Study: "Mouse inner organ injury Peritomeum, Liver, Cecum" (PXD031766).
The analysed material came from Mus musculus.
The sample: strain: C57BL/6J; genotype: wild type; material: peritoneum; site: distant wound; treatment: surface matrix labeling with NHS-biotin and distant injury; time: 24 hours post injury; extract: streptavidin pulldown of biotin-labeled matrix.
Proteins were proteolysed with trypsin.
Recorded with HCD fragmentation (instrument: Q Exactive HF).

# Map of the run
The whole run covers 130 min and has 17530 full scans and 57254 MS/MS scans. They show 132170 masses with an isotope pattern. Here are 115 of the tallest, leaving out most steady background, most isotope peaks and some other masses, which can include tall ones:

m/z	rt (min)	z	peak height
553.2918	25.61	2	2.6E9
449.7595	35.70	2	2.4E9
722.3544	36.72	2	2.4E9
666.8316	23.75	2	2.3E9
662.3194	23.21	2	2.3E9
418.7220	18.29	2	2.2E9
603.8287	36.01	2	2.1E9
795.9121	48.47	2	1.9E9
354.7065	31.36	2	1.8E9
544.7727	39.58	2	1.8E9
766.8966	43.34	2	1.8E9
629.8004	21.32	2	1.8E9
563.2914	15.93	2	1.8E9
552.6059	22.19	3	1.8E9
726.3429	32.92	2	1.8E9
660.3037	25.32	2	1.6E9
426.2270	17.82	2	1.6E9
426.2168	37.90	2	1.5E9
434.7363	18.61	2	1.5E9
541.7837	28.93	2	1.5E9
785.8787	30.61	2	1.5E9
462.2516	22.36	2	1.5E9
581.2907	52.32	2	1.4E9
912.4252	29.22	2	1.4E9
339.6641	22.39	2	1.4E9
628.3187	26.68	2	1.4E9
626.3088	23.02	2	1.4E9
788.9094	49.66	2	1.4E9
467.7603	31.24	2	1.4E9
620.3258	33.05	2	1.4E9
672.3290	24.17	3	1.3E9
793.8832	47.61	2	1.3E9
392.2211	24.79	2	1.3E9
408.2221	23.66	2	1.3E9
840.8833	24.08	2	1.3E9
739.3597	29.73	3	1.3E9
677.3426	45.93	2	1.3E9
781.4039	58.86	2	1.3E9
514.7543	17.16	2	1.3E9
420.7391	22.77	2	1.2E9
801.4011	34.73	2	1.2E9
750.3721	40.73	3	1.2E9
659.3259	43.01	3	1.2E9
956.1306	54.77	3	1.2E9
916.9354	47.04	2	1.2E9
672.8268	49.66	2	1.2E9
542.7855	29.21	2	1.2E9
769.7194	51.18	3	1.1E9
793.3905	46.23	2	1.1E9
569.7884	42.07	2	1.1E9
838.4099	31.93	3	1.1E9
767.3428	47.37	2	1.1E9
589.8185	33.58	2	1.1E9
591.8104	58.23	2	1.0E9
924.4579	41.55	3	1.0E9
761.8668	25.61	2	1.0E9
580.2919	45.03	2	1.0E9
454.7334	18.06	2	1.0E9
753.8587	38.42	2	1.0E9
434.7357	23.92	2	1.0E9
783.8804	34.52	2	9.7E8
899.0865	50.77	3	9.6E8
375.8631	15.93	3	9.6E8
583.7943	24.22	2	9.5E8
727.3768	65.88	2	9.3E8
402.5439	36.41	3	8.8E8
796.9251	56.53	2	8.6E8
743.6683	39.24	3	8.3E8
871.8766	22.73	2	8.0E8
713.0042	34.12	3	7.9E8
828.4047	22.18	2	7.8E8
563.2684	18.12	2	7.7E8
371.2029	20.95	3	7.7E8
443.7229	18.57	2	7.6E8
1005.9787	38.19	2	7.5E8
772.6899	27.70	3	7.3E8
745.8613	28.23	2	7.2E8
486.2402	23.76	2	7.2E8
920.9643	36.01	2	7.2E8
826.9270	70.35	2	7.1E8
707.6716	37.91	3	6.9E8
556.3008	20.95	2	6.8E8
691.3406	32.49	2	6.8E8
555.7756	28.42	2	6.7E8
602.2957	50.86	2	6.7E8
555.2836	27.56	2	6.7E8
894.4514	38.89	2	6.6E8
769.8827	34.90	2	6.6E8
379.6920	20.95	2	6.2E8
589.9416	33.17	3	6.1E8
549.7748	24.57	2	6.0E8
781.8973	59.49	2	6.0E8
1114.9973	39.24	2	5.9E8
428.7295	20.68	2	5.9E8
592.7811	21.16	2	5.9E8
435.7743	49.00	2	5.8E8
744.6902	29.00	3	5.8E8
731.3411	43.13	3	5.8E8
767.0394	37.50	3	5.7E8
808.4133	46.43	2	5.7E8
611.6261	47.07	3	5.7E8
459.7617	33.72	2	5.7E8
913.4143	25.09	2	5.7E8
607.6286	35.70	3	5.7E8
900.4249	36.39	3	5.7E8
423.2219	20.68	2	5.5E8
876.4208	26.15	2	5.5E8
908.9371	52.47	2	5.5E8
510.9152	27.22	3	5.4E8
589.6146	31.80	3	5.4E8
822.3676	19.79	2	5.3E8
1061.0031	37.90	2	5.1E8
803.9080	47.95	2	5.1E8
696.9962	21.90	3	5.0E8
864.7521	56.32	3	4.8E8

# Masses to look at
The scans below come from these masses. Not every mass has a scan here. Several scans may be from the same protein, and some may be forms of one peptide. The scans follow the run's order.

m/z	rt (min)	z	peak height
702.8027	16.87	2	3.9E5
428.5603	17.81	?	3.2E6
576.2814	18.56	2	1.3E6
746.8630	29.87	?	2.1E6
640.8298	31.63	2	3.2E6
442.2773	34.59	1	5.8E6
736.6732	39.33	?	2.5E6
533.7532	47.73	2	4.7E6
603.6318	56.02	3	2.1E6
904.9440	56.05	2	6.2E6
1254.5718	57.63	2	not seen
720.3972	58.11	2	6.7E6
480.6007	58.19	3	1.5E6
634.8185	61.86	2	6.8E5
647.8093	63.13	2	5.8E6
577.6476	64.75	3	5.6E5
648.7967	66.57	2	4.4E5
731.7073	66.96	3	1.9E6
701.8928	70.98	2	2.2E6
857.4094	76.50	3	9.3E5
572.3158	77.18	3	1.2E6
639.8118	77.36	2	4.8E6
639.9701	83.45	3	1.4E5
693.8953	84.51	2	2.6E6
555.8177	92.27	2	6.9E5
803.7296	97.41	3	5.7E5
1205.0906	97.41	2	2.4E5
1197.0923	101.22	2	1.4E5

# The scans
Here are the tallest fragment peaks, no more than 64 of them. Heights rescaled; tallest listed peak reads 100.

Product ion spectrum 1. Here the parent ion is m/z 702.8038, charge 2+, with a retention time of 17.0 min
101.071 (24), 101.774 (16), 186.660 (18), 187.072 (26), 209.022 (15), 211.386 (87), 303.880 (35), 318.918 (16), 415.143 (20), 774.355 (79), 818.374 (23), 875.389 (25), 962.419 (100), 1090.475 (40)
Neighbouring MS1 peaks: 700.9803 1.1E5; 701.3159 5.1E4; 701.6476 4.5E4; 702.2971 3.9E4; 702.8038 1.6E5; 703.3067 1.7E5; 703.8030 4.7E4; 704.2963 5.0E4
Rank 1: GEQGASGEEGEAGAR, fairly confident
Matched peaks:
| m/z | ion |
|---|---|
| 962.42 | y10 |
| 1090.48 | y12 |
| 187.07 | b2 |
| 875.39 | y9 |
| 101.07 | imm(Q) |
| 818.37 | y8 |

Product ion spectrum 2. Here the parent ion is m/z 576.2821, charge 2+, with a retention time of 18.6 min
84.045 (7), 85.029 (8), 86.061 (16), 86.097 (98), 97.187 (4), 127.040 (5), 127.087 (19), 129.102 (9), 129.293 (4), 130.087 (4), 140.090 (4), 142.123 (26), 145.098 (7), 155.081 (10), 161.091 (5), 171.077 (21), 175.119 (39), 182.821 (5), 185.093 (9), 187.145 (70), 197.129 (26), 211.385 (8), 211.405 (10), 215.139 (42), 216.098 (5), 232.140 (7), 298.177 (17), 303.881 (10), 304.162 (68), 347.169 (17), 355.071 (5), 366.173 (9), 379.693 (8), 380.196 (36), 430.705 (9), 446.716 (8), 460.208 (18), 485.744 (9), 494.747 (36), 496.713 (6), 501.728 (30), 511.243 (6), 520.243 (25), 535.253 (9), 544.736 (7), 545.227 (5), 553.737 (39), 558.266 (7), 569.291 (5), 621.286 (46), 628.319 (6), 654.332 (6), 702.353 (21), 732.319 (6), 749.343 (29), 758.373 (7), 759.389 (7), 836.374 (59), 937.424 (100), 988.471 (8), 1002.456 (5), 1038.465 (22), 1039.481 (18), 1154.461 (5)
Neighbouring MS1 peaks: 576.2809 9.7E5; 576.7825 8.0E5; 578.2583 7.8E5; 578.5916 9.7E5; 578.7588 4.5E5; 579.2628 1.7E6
Rank 1: ITTSQTTDER, confident
Matched peaks:
| m/z | ion |
|---|---|
| 937.42 | y8 |
| 86.10 | imm(L/I) |
| 187.15 | a2 |
| 304.16 | y2 |
| 836.37 | y7 |
| 621.29 | y5 |
| 215.14 | b2 |
| 175.12 | y1 |
| 749.34 | y6 |
| 197.13 | b2-18 |
| 520.24 | y4 |
| 1038.47 | y9 |
| 460.21 | y8-18^2 |
| 298.18 | b3-18 |
| 366.17 | y6-18^2 |
| 84.05 | imm(E-18) |
| 732.32 | y6-17 |
| 216.10 | internal-SQ |

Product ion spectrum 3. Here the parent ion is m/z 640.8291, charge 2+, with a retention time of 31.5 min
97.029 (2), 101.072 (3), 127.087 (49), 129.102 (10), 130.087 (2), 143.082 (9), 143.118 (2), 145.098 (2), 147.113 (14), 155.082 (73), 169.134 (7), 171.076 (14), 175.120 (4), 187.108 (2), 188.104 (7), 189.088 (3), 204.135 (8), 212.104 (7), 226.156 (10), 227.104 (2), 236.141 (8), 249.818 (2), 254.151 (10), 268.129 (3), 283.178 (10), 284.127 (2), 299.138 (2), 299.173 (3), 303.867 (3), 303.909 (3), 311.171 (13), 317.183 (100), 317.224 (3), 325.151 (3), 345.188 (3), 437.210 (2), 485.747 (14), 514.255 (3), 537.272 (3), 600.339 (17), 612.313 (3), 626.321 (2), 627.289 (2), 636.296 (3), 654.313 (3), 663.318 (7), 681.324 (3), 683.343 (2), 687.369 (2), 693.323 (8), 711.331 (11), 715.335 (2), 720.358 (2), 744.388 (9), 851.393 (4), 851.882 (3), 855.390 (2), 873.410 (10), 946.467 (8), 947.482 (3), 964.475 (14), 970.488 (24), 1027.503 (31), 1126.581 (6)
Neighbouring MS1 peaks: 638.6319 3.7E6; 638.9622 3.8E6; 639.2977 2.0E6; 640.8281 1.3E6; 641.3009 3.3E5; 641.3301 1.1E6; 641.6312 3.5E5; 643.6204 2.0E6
Rank 1: GPVGPEGSP[+15.9949]GIP[+15.9949]GK, leaning
Matched peaks:
| m/z | ion |
|---|---|
| 317.18 | y3 |
| 155.08 | b2 |
| 127.09 | a2 |
| 1027.50 | y11 |
| 970.49 | y10 |
| 600.34 | y6 |
| 485.75 | y10^2 |
| 964.48 | b11 |
| 171.08 | internal-P[+15.9949]G |
| 147.11 | y1 |
| 311.17 | b4 |
| 254.15 | b3 |
| 283.18 | a4 |
| 129.10 | y1-18 |
| 226.16 | a3 |
| 143.08 | internal-P[+15.9949]G-28 |
| 744.39 | y8 |
| 946.47 | b11-18 |
| 236.14 | b3-18 |
| 204.14 | y2 |
| 663.32 | b8-18 |
| 1126.58 | y12 |
| 851.39 | b10 |
| 681.32 | b8 |
| 514.26 | y11^2 |
| 537.27 | b6 |
| 612.31 | y13^2 |
| 299.17 | y3-18 |
| 687.37 | y7 |
| 227.10 | internal-PE |
| 284.13 | internal-GPE |
| 187.11 | y2-17 |
| 130.09 | y1-17 |

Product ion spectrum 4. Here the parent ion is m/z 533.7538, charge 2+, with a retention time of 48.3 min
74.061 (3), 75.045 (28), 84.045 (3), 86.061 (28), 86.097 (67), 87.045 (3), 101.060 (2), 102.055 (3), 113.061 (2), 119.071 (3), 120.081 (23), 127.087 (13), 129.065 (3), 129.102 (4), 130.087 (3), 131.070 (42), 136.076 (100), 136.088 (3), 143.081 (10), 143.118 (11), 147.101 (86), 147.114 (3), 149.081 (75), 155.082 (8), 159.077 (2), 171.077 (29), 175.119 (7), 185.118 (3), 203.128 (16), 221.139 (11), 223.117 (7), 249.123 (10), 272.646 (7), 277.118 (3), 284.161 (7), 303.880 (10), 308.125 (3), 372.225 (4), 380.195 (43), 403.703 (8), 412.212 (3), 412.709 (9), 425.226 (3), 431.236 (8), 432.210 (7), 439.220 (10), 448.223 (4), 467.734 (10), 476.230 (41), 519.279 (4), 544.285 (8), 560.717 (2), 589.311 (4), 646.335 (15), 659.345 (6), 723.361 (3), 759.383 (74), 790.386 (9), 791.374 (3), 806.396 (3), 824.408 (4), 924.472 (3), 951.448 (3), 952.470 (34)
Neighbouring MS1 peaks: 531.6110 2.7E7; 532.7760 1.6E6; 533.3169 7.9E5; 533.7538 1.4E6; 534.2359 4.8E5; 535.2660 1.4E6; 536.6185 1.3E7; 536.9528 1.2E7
Rank 1: SGYP[+15.9949]GLP[+15.9949]GMR, leaning; or SGYP[+15.9949]GLPGM[+15.9949]R, doubtful
Localization is not certain.
Matched peaks (first sequence):
| m/z | ion |
|---|---|
| 136.08 | imm(Y) |
| 759.38 | y7 |
| 86.10 | imm(L/I) |
| 380.20 | y7^2 |
| 476.23 | y4 |
| 646.34 | y6 |
| 284.16 | internal-P[+15.9949]GL |
| 175.12 | y1 |
| 589.31 | y5 |
| 308.13 | b3 |

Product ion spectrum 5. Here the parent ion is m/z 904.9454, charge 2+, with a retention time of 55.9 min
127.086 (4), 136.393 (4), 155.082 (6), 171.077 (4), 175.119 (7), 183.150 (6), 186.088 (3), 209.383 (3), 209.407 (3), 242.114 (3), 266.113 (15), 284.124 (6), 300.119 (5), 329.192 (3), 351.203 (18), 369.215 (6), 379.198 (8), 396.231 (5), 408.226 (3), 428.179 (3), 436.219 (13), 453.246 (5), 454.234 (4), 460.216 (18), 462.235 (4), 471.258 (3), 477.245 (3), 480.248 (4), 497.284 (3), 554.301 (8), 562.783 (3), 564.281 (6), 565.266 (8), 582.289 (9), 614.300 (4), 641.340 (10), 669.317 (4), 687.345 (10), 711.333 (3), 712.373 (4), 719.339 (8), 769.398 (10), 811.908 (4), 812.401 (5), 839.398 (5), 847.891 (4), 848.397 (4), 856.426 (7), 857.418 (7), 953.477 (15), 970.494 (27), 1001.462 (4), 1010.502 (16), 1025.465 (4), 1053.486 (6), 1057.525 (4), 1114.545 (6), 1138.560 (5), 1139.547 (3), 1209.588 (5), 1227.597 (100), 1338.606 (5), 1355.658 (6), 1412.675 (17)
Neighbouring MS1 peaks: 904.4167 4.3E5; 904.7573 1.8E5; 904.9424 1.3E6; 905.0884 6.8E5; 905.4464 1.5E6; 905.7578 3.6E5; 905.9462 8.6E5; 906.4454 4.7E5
Rank 1: EGPLGQP[+15.9949]GSP[+15.9949]GLGGLP[+15.9949]GDR, leaning
Matched peaks:
| m/z | ion |
|---|---|
| 1227.60 | y13 |
| 970.49 | y10 |
| 460.22 | y4 |
| 1412.68 | y15 |
| 266.11 | b3-18 |
| 953.48 | y10-17 |
| 436.22 | b5-18 |
| 687.35 | y7 |
| 582.29 | b6 |
| 565.27 | b6-17 |
| 379.20 | b4-18 |
| 175.12 | y1 |
| 564.28 | b6-18 |
| 1114.55 | y12 |
| 284.12 | b3 |
| 155.08 | internal-GP |
| 1355.66 | y14 |
| 839.40 | b9 |
| 1209.59 | y13-18 |
| 614.30 | y13^2 |
| 171.08 | internal-P[+15.9949]G |
| 454.23 | b5 |
| 1057.53 | y11 |
| 811.91 | y17^2 |
| 669.32 | y14-18^2 |
| 127.09 | internal-GP-28 |
| 477.25 | y10-17^2 |
| 428.18 | internal-P[+15.9949]GSP[+15.9949]G |
| 186.09 | internal-GQ |
| 242.11 | internal-QP[+15.9949] |

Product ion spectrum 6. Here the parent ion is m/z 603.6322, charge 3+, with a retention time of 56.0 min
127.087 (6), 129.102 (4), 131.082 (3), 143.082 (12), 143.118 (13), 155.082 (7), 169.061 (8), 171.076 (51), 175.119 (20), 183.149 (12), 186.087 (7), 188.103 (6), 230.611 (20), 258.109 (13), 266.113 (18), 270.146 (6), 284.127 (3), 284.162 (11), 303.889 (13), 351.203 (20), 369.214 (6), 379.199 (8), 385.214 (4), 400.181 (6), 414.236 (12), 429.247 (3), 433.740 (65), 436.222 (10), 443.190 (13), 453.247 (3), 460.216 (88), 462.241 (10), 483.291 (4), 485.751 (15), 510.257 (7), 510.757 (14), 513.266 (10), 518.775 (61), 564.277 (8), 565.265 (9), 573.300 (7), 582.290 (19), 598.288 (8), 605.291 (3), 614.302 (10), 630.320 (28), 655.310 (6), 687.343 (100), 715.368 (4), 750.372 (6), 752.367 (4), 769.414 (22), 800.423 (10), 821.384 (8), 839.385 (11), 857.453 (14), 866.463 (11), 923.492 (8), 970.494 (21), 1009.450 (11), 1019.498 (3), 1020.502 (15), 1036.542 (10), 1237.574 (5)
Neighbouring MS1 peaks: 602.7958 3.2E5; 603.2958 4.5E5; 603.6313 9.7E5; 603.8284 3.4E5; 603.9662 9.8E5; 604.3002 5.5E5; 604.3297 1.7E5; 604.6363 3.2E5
Rank 1: EGPLGQP[+15.9949]GSP[+15.9949]GLGGLP[+15.9949]GDR, leaning
Matched peaks:
| m/z | ion |
|---|---|
| 687.34 | y7 |
| 460.22 | y4 |
| 171.08 | internal-P[+15.9949]G |
| 630.32 | y6 |
| 970.49 | y10 |
| 230.61 | y4^2 |
| 175.12 | y1 |
| 582.29 | b6 |
| 266.11 | b3-18 |
| 485.75 | y10^2 |
| 857.45 | y9 |
| 258.11 | internal-P[+15.9949]GS |
| 443.19 | y4-17 |
| 143.08 | internal-P[+15.9949]G-28 |
| 1009.45 | b11 |
| 839.39 | b9 |
| 284.16 | internal-P[+15.9949]GL |
| 436.22 | b5-18 |
| 614.30 | y13^2 |
| 800.42 | y8 |
| 565.27 | b6-17 |
| 821.38 | b9-18 |
| 564.28 | b6-18 |
| 169.06 | b2-18 |
| 379.20 | b4-18 |
| 186.09 | internal-GQ |
| 155.08 | internal-GP |
| 573.30 | y5 |
| 127.09 | internal-GP-28 |
| 284.13 | b3 |
| 605.29 | y13-18^2 |

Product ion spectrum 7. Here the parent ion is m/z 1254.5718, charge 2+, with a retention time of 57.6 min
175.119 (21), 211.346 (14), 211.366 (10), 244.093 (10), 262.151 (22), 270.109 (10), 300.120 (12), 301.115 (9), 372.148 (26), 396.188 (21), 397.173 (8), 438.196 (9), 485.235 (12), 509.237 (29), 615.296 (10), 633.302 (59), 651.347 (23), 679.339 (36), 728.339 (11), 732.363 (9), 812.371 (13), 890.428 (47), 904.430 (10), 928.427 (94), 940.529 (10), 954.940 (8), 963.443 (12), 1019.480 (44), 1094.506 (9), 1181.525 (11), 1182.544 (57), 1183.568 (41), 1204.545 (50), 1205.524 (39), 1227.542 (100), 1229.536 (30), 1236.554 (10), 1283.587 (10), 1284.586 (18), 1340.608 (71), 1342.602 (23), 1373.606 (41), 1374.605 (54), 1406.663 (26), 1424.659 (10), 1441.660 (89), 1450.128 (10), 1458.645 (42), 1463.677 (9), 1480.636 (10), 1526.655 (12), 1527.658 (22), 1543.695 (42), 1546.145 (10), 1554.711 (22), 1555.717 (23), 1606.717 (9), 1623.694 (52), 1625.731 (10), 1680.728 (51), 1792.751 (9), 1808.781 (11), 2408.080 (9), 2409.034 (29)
Rank 1: none found

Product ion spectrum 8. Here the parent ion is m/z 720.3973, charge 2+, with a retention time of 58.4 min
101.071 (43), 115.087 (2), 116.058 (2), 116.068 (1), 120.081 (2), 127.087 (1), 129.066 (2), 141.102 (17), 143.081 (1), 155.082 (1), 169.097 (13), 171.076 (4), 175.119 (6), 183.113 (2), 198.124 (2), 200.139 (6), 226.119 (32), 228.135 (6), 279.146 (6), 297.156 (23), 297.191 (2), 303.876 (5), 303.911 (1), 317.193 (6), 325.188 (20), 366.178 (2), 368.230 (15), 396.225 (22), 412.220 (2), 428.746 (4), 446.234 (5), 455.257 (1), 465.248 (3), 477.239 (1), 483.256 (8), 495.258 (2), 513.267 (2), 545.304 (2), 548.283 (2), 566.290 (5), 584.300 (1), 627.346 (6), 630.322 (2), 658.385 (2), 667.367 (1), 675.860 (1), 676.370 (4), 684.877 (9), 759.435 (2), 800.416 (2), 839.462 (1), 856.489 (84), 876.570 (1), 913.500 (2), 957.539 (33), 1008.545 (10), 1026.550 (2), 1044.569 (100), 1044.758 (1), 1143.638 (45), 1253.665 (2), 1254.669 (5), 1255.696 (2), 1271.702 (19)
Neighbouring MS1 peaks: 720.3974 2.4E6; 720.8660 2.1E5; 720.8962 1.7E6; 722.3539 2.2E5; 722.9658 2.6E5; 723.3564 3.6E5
Rank 1: APQVSTPTLVEAAR, confident
Matched peaks:
| m/z | ion |
|---|---|
| 1044.57 | y10 |
| 856.49 | y8 |
| 1143.64 | y11 |
| 101.07 | imm(Q) |
| 957.54 | y9 |
| 226.12 | internal-PQ |
| 297.16 | b3 |
| 396.23 | b4 |
| 325.19 | internal-PQV |
| 1271.70 | y12 |
| 141.10 | a2 |
| 368.23 | a4 |
| 169.10 | b2 |
| 684.88 | y13^2 |
| 483.26 | b5 |
| 279.15 | b3-18 |
| 317.19 | y3 |
| 627.35 | y12-18^2 |
| 175.12 | y1 |
| 200.14 | internal-QV-28 |
| 228.14 | internal-QV |
| 446.23 | y4 |
| 1254.67 | y12-17 |
| 566.29 | b6-18 |
| 676.37 | y13-17^2 |
| 428.75 | y8^2 |
| 465.25 | b5-18 |
| 115.09 | internal-AA-28 |
| 1026.55 | y10-18 |
| 759.44 | y7 |
| 545.30 | y5 |
| 658.39 | y6 |
| 198.12 | internal-PQ-28 |
| 513.27 | internal-PQVST |
| 412.22 | internal-PQVS |
| 584.30 | b6 |
| 839.46 | y8-17 |
| 143.08 | internal-AA |

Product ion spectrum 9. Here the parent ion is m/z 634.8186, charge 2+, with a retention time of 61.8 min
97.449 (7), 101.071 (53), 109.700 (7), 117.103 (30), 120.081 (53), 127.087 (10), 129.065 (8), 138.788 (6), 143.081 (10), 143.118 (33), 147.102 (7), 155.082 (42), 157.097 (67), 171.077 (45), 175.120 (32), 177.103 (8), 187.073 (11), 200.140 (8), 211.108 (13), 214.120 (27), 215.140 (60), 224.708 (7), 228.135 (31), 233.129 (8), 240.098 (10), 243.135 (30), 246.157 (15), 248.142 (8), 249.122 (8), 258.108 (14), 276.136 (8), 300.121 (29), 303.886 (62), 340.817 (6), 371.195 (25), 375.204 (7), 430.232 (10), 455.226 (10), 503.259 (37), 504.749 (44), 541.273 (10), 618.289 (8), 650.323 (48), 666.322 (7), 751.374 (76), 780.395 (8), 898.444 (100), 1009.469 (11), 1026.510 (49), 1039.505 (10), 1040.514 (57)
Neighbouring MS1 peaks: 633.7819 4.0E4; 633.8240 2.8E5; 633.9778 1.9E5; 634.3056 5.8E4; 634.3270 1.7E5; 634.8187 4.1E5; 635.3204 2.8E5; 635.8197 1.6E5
Rank 1: LEQFTFQEAR, confident
Matched peaks:
| m/z | ion |
|---|---|
| 898.44 | y7 |
| 751.37 | y6 |
| 215.14 | a2 |
| 101.07 | imm(Q) |
| 120.08 | imm(F) |
| 1026.51 | y8 |
| 650.32 | y5 |
| 504.75 | y8-18^2 |
| 503.26 | y4 |
| 175.12 | y1 |
| 243.14 | b2 |
| 371.20 | b3 |
| 246.16 | y2 |
| 258.11 | internal-EQ |
| 1009.47 | y8-17 |
| 240.10 | internal-EQ-18 |
| 248.14 | internal-QF-28 |
| 276.14 | internal-QF |
| 249.12 | internal-FT |
| 375.20 | y3 |

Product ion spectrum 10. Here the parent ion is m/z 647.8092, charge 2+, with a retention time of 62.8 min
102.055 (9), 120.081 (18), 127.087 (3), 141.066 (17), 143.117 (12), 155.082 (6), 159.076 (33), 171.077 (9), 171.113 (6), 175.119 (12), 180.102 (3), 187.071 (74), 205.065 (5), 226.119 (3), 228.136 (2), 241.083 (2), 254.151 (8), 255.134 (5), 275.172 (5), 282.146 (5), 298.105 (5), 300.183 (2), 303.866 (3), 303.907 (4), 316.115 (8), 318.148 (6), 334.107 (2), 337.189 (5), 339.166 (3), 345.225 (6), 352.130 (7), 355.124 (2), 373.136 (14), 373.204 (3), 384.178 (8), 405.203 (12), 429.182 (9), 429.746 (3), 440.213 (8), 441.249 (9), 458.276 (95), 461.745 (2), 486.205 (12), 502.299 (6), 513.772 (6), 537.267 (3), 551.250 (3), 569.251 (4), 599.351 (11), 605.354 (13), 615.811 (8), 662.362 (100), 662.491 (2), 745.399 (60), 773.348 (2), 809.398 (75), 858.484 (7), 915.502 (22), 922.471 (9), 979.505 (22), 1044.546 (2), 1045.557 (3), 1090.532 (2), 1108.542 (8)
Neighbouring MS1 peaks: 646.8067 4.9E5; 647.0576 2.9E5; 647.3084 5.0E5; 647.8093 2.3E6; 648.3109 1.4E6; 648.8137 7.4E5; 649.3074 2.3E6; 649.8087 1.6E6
Rank 1: GEEGIM[+15.9949]GFP[+15.9949]GIR, fairly confident
Matched peaks:
| m/z | ion |
|---|---|
| 662.36 | y6 |
| 458.28 | y4 |
| 809.40 | y7 |
| 187.07 | b2 |
| 745.40 | y7-64 |
| 159.08 | a2 |
| 915.50 | y9-64 |
| 979.51 | y9 |
| 120.08 | imm(F) |
| 373.14 | b4 |
| 175.12 | y1 |
| 405.20 | y7^2 |
| 143.12 | internal-GI-28 |
| 441.25 | y4-17 |
| 102.06 | imm(E) |
| 171.08 | internal-P[+15.9949]G |
| 316.12 | b3 |
| 1108.54 | y10 |
| 615.81 | p-64^2 |
| 858.48 | y8-64 |
| 352.13 | internal-M[+15.9949]GF |
| 318.15 | internal-GIM[+15.9949] |
| 171.11 | internal-GI |
| 345.23 | y3 |
| 298.11 | b3-18 |
| 205.07 | internal-M[+15.9949]G |
| 1045.56 | y10-64 M+1 |
| 373.20 | y7-64^2 |
| 429.75 | y8-64^2 |
| 773.35 | b8-64 |
| 1090.53 | y10-18 |
| 1044.55 | y10-64 |
| 355.12 | b4-18 |
| 461.75 | y8^2 |

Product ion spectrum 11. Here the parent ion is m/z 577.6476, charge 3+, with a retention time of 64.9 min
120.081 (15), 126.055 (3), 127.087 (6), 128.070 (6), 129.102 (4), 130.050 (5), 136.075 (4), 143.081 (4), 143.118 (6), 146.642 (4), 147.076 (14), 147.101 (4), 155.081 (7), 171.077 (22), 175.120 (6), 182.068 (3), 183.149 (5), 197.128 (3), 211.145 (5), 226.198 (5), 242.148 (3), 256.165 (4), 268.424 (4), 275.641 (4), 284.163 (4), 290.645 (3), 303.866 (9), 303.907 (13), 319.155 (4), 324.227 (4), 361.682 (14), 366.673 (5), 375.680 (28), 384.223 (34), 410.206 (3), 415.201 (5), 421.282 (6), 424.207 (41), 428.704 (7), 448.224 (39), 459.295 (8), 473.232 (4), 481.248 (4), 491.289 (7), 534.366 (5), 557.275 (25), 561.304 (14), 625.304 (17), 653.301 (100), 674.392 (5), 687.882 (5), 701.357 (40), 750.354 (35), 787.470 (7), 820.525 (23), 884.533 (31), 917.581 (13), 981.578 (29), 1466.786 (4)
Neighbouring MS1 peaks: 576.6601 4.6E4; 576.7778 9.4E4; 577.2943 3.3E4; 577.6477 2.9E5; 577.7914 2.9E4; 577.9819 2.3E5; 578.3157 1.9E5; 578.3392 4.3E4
Rank 1: GDRGPP[+15.9949]GPPPLILP[+15.9949]GMK, tentative; or GDRGPP[+15.9949]GPPPLILPGM[+15.9949]K, doubtful
Localization is not certain.
Matched peaks (first sequence):
| m/z | ion |
|---|---|
| 653.30 | b7 |
| 424.21 | b9^2 |
| 448.22 | y4 |
| 750.35 | b8 |
| 884.53 | y8 |
| 981.58 | y9 |
| 375.68 | b8^2 |
| 171.08 | internal-P[+15.9949]G |
| 625.30 | a7 |
| 561.30 | y5 |
| 787.47 | y7 |
| 155.08 | internal-GP |
| 491.29 | y9^2 |
| 127.09 | internal-GP-28 |
| 421.28 | internal-PPLI |
| 534.37 | internal-PPLIL |
| 183.15 | internal-PL-28 |
| 674.39 | y6 |
| 366.67 | b8-18^2 |
| 211.15 | internal-PL |
| 415.20 | b9-18^2 |
| 143.08 | internal-P[+15.9949]G-28 |
| 284.16 | internal-LP[+15.9949]G |
| 129.10 | y1-18 |
| 324.23 | internal-PLI |

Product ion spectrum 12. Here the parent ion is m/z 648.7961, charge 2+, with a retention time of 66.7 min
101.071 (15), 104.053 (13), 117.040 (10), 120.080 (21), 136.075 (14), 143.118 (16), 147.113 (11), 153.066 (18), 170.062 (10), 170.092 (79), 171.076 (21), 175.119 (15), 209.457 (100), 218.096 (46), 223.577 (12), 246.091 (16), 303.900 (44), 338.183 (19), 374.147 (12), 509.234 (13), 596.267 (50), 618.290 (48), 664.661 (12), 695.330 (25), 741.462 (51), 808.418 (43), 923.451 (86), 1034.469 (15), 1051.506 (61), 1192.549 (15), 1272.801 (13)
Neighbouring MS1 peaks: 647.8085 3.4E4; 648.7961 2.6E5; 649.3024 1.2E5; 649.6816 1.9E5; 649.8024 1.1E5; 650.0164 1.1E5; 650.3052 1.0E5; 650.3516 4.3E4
Rank 1: NMQDLVEEYR, confident
Matched peaks:
| m/z | ion |
|---|---|
| 923.45 | y7 |
| 1051.51 | y8 |
| 596.27 | y4 |
| 218.10 | a2 |
| 808.42 | y6 |
| 695.33 | y5 |
| 338.18 | y2 |
| 246.09 | b2 |
| 175.12 | y1 |
| 1034.47 | y8-17 |
| 101.07 | imm(Q) |
| 136.08 | imm(Y) |
| 104.05 | imm(M) |
| 374.15 | b3 |

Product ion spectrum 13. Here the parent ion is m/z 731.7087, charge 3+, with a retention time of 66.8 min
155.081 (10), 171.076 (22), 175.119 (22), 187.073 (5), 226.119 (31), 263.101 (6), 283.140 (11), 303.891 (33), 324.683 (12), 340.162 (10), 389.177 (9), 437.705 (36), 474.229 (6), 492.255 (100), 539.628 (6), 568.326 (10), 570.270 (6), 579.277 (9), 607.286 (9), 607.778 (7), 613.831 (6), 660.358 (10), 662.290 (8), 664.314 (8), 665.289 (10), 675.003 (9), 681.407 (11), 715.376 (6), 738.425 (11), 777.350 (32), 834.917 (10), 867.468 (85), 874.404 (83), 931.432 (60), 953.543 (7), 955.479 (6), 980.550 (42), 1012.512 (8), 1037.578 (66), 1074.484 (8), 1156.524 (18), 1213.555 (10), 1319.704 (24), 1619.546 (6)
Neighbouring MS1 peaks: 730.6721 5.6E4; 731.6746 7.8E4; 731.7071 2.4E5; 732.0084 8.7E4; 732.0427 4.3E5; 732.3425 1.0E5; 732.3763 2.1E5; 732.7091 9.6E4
Rank 1: RGLP[+15.9949]GALGEIGPQGPP[+15.9949]GDP[+15.9949]GFR, leaning
Matched peaks:
| m/z | ion |
|---|---|
| 492.26 | y4 |
| 867.47 | b9 |
| 874.40 | y8 |
| 1037.58 | b11 |
| 931.43 | y9 |
| 980.55 | b10 |
| 437.71 | y8^2 |
| 777.35 | y7 |
| 226.12 | internal-PQ |
| 1319.70 | b14 |
| 175.12 | y1 |
| 171.08 | internal-P[+15.9949]G |
| 1156.52 | y11 |
| 738.43 | b8 |
| 283.14 | internal-GPQ |
| 681.41 | b7 |
| 660.36 | b14^2 |
| 340.16 | internal-GPQG |
| 1213.56 | y12 |
| 568.33 | b6 |
| 155.08 | internal-GP |
| 389.18 | y7^2 |
| 607.29 | y5 |
| 664.31 | y6 |
| 187.07 | internal-GE |

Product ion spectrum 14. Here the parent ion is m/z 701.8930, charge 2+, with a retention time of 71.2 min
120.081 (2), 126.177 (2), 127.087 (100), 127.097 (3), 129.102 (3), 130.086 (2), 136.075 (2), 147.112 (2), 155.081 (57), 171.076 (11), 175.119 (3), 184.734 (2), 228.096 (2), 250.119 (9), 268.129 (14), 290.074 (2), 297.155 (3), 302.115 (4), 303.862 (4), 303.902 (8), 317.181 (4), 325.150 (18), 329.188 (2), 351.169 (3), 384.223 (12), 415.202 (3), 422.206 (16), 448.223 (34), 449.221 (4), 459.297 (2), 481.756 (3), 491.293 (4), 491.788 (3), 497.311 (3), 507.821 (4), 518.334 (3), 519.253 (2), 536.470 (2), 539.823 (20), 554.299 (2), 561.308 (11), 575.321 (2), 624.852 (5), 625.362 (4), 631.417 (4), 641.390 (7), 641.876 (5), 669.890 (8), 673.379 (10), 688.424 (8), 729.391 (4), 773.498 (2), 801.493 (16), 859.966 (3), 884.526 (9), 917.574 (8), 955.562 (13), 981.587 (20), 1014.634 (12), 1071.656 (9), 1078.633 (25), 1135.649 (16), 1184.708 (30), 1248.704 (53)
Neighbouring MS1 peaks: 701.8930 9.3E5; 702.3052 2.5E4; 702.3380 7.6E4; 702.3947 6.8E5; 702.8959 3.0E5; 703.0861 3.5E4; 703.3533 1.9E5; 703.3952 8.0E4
Rank 1: GPP[+15.9949]GPPPLILPGM[+15.9949]K, tentative; or GPP[+15.9949]GPPPLILP[+15.9949]GMK, doubtful
Localization is not certain.
Matched peaks (first sequence):
| m/z | ion |
|---|---|
| 127.09 | a2 |
| 155.08 | b2 |
| 1248.70 | y12 |
| 448.22 | y4 |
| 1184.71 | y12-64 |
| 1078.63 | y10 |
| 981.59 | y9 |
| 539.82 | y10^2 |
| 325.15 | b4 |
| 1135.65 | y11 |
| 422.21 | b5 |
| 268.13 | b3 |
| 955.56 | b10 |
| 1014.63 | y10-64 |
| 384.22 | y4-64 |
| 171.08 | internal-P[+15.9949]G |
| 561.31 | y5 |
| 673.38 | y13^2 |
| 250.12 | b3-18 |
| 1071.66 | y11-64 |
| 884.53 | y8 |
| 669.89 | p-64^2 |
| 624.85 | y12^2 |
| 507.82 | y10-64^2 |
| 631.42 | internal-PPPLIL |
| 491.29 | y9^2 |
| 302.12 | internal-PGM[+15.9949] |
| 729.39 | b8 |
| 497.31 | y5-64 |
| 129.10 | y1-18 |
| 518.33 | internal-PPPLI |
| 415.20 | internal-LPGM[+15.9949] |
| 351.17 | y3 |
| 297.16 | a4 |
| 459.30 | y9-64^2 |
| 575.32 | internal-P[+15.9949]GPPPL |
| 519.25 | b6 |
| 147.11 | y1 |
| 130.09 | y1-17 |

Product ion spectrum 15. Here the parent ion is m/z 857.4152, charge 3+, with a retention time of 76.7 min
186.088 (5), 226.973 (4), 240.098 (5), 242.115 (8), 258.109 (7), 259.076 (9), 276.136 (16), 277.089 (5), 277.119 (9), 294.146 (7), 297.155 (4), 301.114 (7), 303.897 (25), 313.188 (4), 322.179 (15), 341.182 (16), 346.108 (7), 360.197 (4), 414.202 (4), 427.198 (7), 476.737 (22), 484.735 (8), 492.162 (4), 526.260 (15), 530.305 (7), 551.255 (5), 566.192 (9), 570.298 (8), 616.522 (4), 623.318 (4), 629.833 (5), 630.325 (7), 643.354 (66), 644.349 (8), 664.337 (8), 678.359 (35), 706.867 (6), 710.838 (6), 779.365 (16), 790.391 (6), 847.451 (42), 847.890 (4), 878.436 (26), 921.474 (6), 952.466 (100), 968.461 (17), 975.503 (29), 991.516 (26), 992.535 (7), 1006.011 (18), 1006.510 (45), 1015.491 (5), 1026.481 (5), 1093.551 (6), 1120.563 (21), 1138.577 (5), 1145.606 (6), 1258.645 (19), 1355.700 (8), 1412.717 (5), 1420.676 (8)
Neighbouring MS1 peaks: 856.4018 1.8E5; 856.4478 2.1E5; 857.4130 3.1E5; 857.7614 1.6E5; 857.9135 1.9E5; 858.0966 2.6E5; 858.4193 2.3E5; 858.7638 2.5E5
Rank 1: GQP[+15.9949]GAVGP[+15.9949]QGYNGPP[+15.9949]GLQGFP[+15.9949]GLQGR, doubtful
Matched peaks:
| m/z | ion |
|---|---|
| 643.35 | y6 |
| 847.45 | y8 |
| 678.36 | y13^2 |
| 975.50 | y9 |
| 1258.65 | y12 |
| 341.18 | internal-P[+15.9949]GAV |
| 322.18 | y6^2 |
| 526.26 | b6 |
| 1355.70 | y13 |
| 242.12 | internal-P[+15.9949]GA |
| 427.20 | b5 |
| 530.31 | y5 |
| 706.87 | y14^2 |
| 1145.61 | y11 |
| 1026.48 | b11-18 |
| 629.83 | y12^2 |
| 186.09 | b2 |
| 1412.72 | y14 |
| 360.20 | y3 |

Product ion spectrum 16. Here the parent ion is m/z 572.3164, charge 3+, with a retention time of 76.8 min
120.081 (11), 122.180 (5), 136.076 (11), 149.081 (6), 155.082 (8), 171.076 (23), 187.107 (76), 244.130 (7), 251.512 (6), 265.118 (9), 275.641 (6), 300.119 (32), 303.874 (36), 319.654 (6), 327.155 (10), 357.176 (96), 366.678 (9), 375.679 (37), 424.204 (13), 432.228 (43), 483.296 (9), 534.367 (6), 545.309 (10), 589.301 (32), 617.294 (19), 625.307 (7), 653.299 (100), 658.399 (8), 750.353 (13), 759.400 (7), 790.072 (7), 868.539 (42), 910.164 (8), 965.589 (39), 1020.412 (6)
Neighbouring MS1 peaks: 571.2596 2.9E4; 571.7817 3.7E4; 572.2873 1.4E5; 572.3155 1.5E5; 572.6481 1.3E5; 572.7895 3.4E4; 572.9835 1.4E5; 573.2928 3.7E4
Rank 1: GDRGPP[+15.9949]GPPPLILPGMK, doubtful
Matched peaks:
| m/z | ion |
|---|---|
| 653.30 | b7 |
| 432.23 | y4 |
| 868.54 | y8 |
| 965.59 | y9 |
| 375.68 | b8^2 |
| 171.08 | internal-P[+15.9949]G |
| 424.20 | b9^2 |
| 750.35 | b8 |
| 327.16 | b7^2 |
| 545.31 | y5 |
| 366.68 | b8-18^2 |
| 483.30 | y9^2 |
| 155.08 | internal-GP |
| 658.40 | y6 |
| 625.31 | a7 |
| 534.37 | internal-PPLIL |

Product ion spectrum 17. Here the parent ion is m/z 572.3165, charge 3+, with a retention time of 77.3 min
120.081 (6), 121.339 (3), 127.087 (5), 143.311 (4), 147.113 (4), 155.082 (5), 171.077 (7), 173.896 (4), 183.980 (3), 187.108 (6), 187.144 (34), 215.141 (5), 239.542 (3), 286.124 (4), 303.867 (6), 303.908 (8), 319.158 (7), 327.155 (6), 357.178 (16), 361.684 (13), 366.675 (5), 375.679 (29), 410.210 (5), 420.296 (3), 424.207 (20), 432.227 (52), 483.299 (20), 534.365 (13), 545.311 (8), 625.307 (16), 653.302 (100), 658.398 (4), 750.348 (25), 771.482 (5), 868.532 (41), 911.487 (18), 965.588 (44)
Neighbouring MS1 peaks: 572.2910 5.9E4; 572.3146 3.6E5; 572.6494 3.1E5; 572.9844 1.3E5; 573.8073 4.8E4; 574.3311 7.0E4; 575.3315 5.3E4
Rank 1: GDRGPP[+15.9949]GPPPLILPGMK, leaning
Matched peaks:
| m/z | ion |
|---|---|
| 653.30 | b7 |
| 432.23 | y4 |
| 965.59 | y9 |
| 868.53 | y8 |
| 375.68 | b8^2 |
| 750.35 | b8 |
| 424.21 | b9^2 |
| 483.30 | y9^2 |
| 625.31 | a7 |
| 534.37 | internal-PPLIL |
| 545.31 | y5 |
| 171.08 | internal-P[+15.9949]G |
| 327.16 | b7^2 |
| 155.08 | internal-GP |
| 127.09 | internal-GP-28 |
| 366.68 | b8-18^2 |
| 771.48 | y7 |
| 658.40 | y6 |
| 147.11 | y1 |
| 286.12 | internal-PGM |

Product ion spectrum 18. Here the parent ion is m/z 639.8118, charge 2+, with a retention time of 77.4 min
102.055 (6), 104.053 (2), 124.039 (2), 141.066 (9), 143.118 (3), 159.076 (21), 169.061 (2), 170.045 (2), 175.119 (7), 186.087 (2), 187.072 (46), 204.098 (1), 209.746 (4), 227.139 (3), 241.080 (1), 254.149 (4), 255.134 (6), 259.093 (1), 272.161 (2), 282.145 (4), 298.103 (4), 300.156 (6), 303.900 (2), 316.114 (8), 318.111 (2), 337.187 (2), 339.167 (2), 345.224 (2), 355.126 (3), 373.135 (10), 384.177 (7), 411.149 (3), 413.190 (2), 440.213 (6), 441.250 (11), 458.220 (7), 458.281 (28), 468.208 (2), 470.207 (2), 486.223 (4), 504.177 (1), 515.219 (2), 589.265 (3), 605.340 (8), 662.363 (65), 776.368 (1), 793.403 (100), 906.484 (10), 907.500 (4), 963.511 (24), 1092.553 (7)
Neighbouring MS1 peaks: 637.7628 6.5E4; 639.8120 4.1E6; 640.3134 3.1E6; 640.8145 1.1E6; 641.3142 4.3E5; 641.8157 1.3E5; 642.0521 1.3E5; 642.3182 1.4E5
Compared with scan 10, this peptide measures about 15.99 Da lighter. Recurring here: that scan's b2, b3, b4, y1, y3 and y6. Moved by the same mass: that scan's y7 to 793.40, y9 to 963.51, y10 to 1092.55.
Rank 1: GEEGIMGFP[+15.9949]GIR, confident
Matched peaks:
| m/z | ion |
|---|---|
| 793.40 | y7 |
| 662.36 | y6 |
| 187.07 | b2 |
| 963.51 | y9 |
| 159.08 | a2 |
| 441.25 | y4-17 |
| 373.14 | b4 |
| 906.48 | y8 |
| 605.34 | y5 |
| 316.11 | b3 |
| 175.12 | y1 |
| 1092.55 | y10 |
| 102.06 | imm(E) |
| 300.16 | internal-EGI |
| 486.22 | b5 |
| 282.15 | internal-EGI-18 |
| 298.10 | b3-18 |
| 355.13 | b4-18 |
| 104.05 | imm(M) |
| 169.06 | b2-18 |
| 345.22 | y3 |
| 468.21 | b5-18 |
| 241.08 | internal-EE-18 |
| 259.09 | internal-EE |

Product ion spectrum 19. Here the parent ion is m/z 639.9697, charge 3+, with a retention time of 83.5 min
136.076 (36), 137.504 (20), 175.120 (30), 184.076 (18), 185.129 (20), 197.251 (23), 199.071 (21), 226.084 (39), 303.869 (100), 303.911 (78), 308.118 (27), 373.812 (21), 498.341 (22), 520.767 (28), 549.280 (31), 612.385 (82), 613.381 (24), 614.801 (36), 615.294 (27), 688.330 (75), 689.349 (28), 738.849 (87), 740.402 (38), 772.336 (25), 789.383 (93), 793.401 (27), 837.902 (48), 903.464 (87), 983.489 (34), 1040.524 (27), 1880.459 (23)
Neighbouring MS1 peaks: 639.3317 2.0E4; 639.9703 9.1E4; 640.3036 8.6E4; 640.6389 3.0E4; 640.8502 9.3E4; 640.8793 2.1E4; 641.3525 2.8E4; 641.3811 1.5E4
Rank 1: ENPTTFMGHYLH[+15.9949]EVAR, leaning
Matched peaks:
| m/z | ion |
|---|---|
| 789.38 | y13^2 |
| 738.85 | y12^2 |
| 903.46 | y7 |
| 688.33 | y11^2 |
| 837.90 | y14^2 |
| 226.08 | b2-18 |
| 740.40 | y6 |
| 136.08 | imm(Y) |
| 614.80 | y10^2 |
| 549.28 | y9^2 |
| 175.12 | y1 |
| 520.77 | y8^2 |
| 1040.52 | y8 |

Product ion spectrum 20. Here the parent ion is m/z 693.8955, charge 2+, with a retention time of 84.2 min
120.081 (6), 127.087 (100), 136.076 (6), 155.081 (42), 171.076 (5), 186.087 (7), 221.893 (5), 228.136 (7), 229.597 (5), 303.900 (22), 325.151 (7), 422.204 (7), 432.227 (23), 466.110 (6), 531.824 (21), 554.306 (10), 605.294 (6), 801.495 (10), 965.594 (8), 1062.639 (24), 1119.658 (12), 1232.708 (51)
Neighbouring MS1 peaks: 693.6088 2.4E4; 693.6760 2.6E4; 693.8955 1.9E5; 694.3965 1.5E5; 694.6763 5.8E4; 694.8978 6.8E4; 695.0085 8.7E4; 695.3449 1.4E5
Rank 1: GPP[+15.9949]GPPPLILPGMK, tentative
Matched peaks:
| m/z | ion |
|---|---|
| 127.09 | a2 |
| 1232.71 | y12 |
| 155.08 | b2 |
| 1062.64 | y10 |
| 432.23 | y4 |
| 531.82 | y10^2 |
| 1119.66 | y11 |
| 965.59 | y9 |
| 422.20 | b5 |
| 325.15 | b4 |
| 171.08 | internal-P[+15.9949]G |

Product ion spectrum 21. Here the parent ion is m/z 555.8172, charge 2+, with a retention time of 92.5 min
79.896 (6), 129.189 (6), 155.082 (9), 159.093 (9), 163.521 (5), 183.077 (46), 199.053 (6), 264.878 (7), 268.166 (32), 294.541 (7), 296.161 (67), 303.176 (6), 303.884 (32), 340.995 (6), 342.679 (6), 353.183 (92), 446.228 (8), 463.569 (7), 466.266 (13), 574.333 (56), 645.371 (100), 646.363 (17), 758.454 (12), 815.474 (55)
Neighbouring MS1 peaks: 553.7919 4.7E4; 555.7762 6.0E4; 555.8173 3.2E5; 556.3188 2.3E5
Rank 1: [-17.0265]-QLAVAQQTLR, tentative
Matched peaks:
| m/z | ion |
|---|---|
| 645.37 | y5 |
| 296.16 | b3 |
| 815.47 | y7 |
| 268.17 | a3 |
| 466.27 | b5 |

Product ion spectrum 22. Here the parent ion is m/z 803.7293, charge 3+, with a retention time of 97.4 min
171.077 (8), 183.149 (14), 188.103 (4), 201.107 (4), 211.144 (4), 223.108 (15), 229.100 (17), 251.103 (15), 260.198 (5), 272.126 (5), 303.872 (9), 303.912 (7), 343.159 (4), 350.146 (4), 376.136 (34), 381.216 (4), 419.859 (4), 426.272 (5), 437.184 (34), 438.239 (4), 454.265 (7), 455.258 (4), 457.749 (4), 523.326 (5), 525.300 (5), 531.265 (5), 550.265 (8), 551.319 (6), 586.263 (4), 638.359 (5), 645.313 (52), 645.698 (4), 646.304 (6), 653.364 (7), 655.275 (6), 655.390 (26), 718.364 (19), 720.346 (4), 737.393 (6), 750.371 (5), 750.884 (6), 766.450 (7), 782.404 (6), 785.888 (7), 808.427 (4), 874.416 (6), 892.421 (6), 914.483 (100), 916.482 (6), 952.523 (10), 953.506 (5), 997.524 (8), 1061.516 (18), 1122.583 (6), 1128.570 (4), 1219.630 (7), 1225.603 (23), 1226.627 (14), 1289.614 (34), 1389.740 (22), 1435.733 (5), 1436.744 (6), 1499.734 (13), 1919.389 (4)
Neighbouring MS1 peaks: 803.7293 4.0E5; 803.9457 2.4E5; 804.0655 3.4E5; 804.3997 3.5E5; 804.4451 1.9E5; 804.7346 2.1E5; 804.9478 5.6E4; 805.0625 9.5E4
Rank 1: SYWLSTTAPLPMM[+15.9949]PVAEEEIK, confident
Matched peaks:
| m/z | ion |
|---|---|
| 914.48 | y8 |
| 645.31 | y11^2 |
| 437.18 | b3 |
| 1289.61 | y11 |
| 376.14 | internal-PMM[+15.9949] |
| 718.36 | y6 |
| 1061.52 | y9 |
| 229.10 | internal-PM |
| 223.11 | a2 |
| 251.10 | b2 |
| 183.15 | internal-PL-28 |
| 1499.73 | y13 |
| 997.52 | y9-64 |
| 550.27 | b4 |
| 785.89 | y14^2 |
| 892.42 | b8-18 |
| 260.20 | y2 |
| 531.27 | y9^2 |
| 750.37 | y13^2 |
| 201.11 | internal-PM-28 |
| 720.35 | b6-18 |
| 211.14 | internal-PL |
| 457.75 | y8^2 |

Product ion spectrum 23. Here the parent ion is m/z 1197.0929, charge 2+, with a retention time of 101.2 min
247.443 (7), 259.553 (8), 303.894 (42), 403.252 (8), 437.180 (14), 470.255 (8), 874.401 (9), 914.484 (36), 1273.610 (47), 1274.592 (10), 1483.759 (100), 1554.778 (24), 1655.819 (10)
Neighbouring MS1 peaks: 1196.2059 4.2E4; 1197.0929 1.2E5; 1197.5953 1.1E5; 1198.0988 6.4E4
Compared with scan 22, this peptide measures about 15.99 Da lighter. The peaks in common include scan 22's b3 and y8. Shifted by that mass: scan 22's y11 to 1273.61, y13 to 1483.76.
Rank 1: SYWLSTTAPLPMMPVAEEEIK, fairly confident
Matched peaks:
| m/z | ion |
|---|---|
| 1483.76 | y13 |
| 1273.61 | y11 |
| 914.48 | y8 |
| 1554.78 | y14 |
| 437.18 | b3 |
| 1655.82 | y15 |

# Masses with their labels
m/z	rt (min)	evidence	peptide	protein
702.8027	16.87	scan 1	GEQGASGEEGEAGAR	Col9a1
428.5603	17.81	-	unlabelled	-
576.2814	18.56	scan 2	ITTSQTTDER	Col9a1
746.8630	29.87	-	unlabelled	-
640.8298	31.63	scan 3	GPVGPEGSP[+15.9949]GIP[+15.9949]GK (uncertain)	Col9a1, if the peptide is right
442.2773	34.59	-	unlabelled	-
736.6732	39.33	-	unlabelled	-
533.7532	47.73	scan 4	SGYP[+15.9949]GLP[+15.9949]GMR (site uncertain)	Col9a1
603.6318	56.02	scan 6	EGPLGQP[+15.9949]GSP[+15.9949]GLGGLP[+15.9949]GDR (uncertain)	Col4a2, if the peptide is right
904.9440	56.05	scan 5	EGPLGQP[+15.9949]GSP[+15.9949]GLGGLP[+15.9949]GDR (uncertain)	Col4a2, if the peptide is right
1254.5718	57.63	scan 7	unlabelled	-
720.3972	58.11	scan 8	APQVSTPTLVEAAR	Alb
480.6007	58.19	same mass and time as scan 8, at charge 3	APQVSTPTLVEAAR	Alb
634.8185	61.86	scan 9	LEQFTFQEAR	Acan
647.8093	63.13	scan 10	GEEGIM[+15.9949]GFP[+15.9949]GIR	Col4a2
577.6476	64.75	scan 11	GDRGPP[+15.9949]GPPPLILP[+15.9949]GMK (uncertain)	Col4a2, if the peptide is right
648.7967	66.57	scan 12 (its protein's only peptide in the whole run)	NMQDLVEEYR	Krt1 (or a close relative), a contaminant (rests on one peptide)
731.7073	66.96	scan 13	RGLP[+15.9949]GALGEIGPQGPP[+15.9949]GDP[+15.9949]GFR (uncertain)	Col4a2, if the peptide is right
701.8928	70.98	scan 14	GPP[+15.9949]GPPPLILPGM[+15.9949]K (site uncertain)	Col4a2
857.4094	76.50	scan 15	GQP[+15.9949]GAVGP[+15.9949]QGYNGPP[+15.9949]GLQGFP[+15.9949]GLQGR (only a guess)	Col4a2, if the peptide is right
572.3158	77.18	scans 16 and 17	GDRGPP[+15.9949]GPPPLILPGMK (uncertain)	Col4a2, if the peptide is right
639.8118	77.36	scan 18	GEEGIMGFP[+15.9949]GIR	Col4a2
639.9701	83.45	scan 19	ENPTTFMGHYLH[+15.9949]EVAR (uncertain)	Alb, if the peptide is right
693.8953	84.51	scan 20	GPP[+15.9949]GPPPLILPGMK (only a guess)	Col4a2, if the peptide is right
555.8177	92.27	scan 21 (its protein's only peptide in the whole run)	[-17.0265]-QLAVAQQTLR (uncertain)	Bfsp1, if the peptide is right (rests on one peptide)
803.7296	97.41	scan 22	SYWLSTTAPLPMM[+15.9949]PVAEEEIK	Col4a2
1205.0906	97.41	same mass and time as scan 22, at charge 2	SYWLSTTAPLPMM[+15.9949]PVAEEEIK	Col4a2
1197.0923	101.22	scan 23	SYWLSTTAPLPMMPVAEEEIK	Col4a2

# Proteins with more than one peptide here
- Scans 1, 2 and 4: 3 peptides of Collagen alpha-1(IX) chain (Col9a1, Q05722). These scans cover residues 259-268, 420-429 and 676-690 of its 921 residues. Scan 3 may belong here too.
- Scans 10, 14, 18, 22 and 23: 3 peptides of Collagen alpha-2(IV) chain (Col4a2, P08122). These scans cover residues 291-302, 969-982 and 1559-1579 of its 1707 residues. Scans 5, 6, 11, 13, 15, 16, 17 and 20 may belong here too.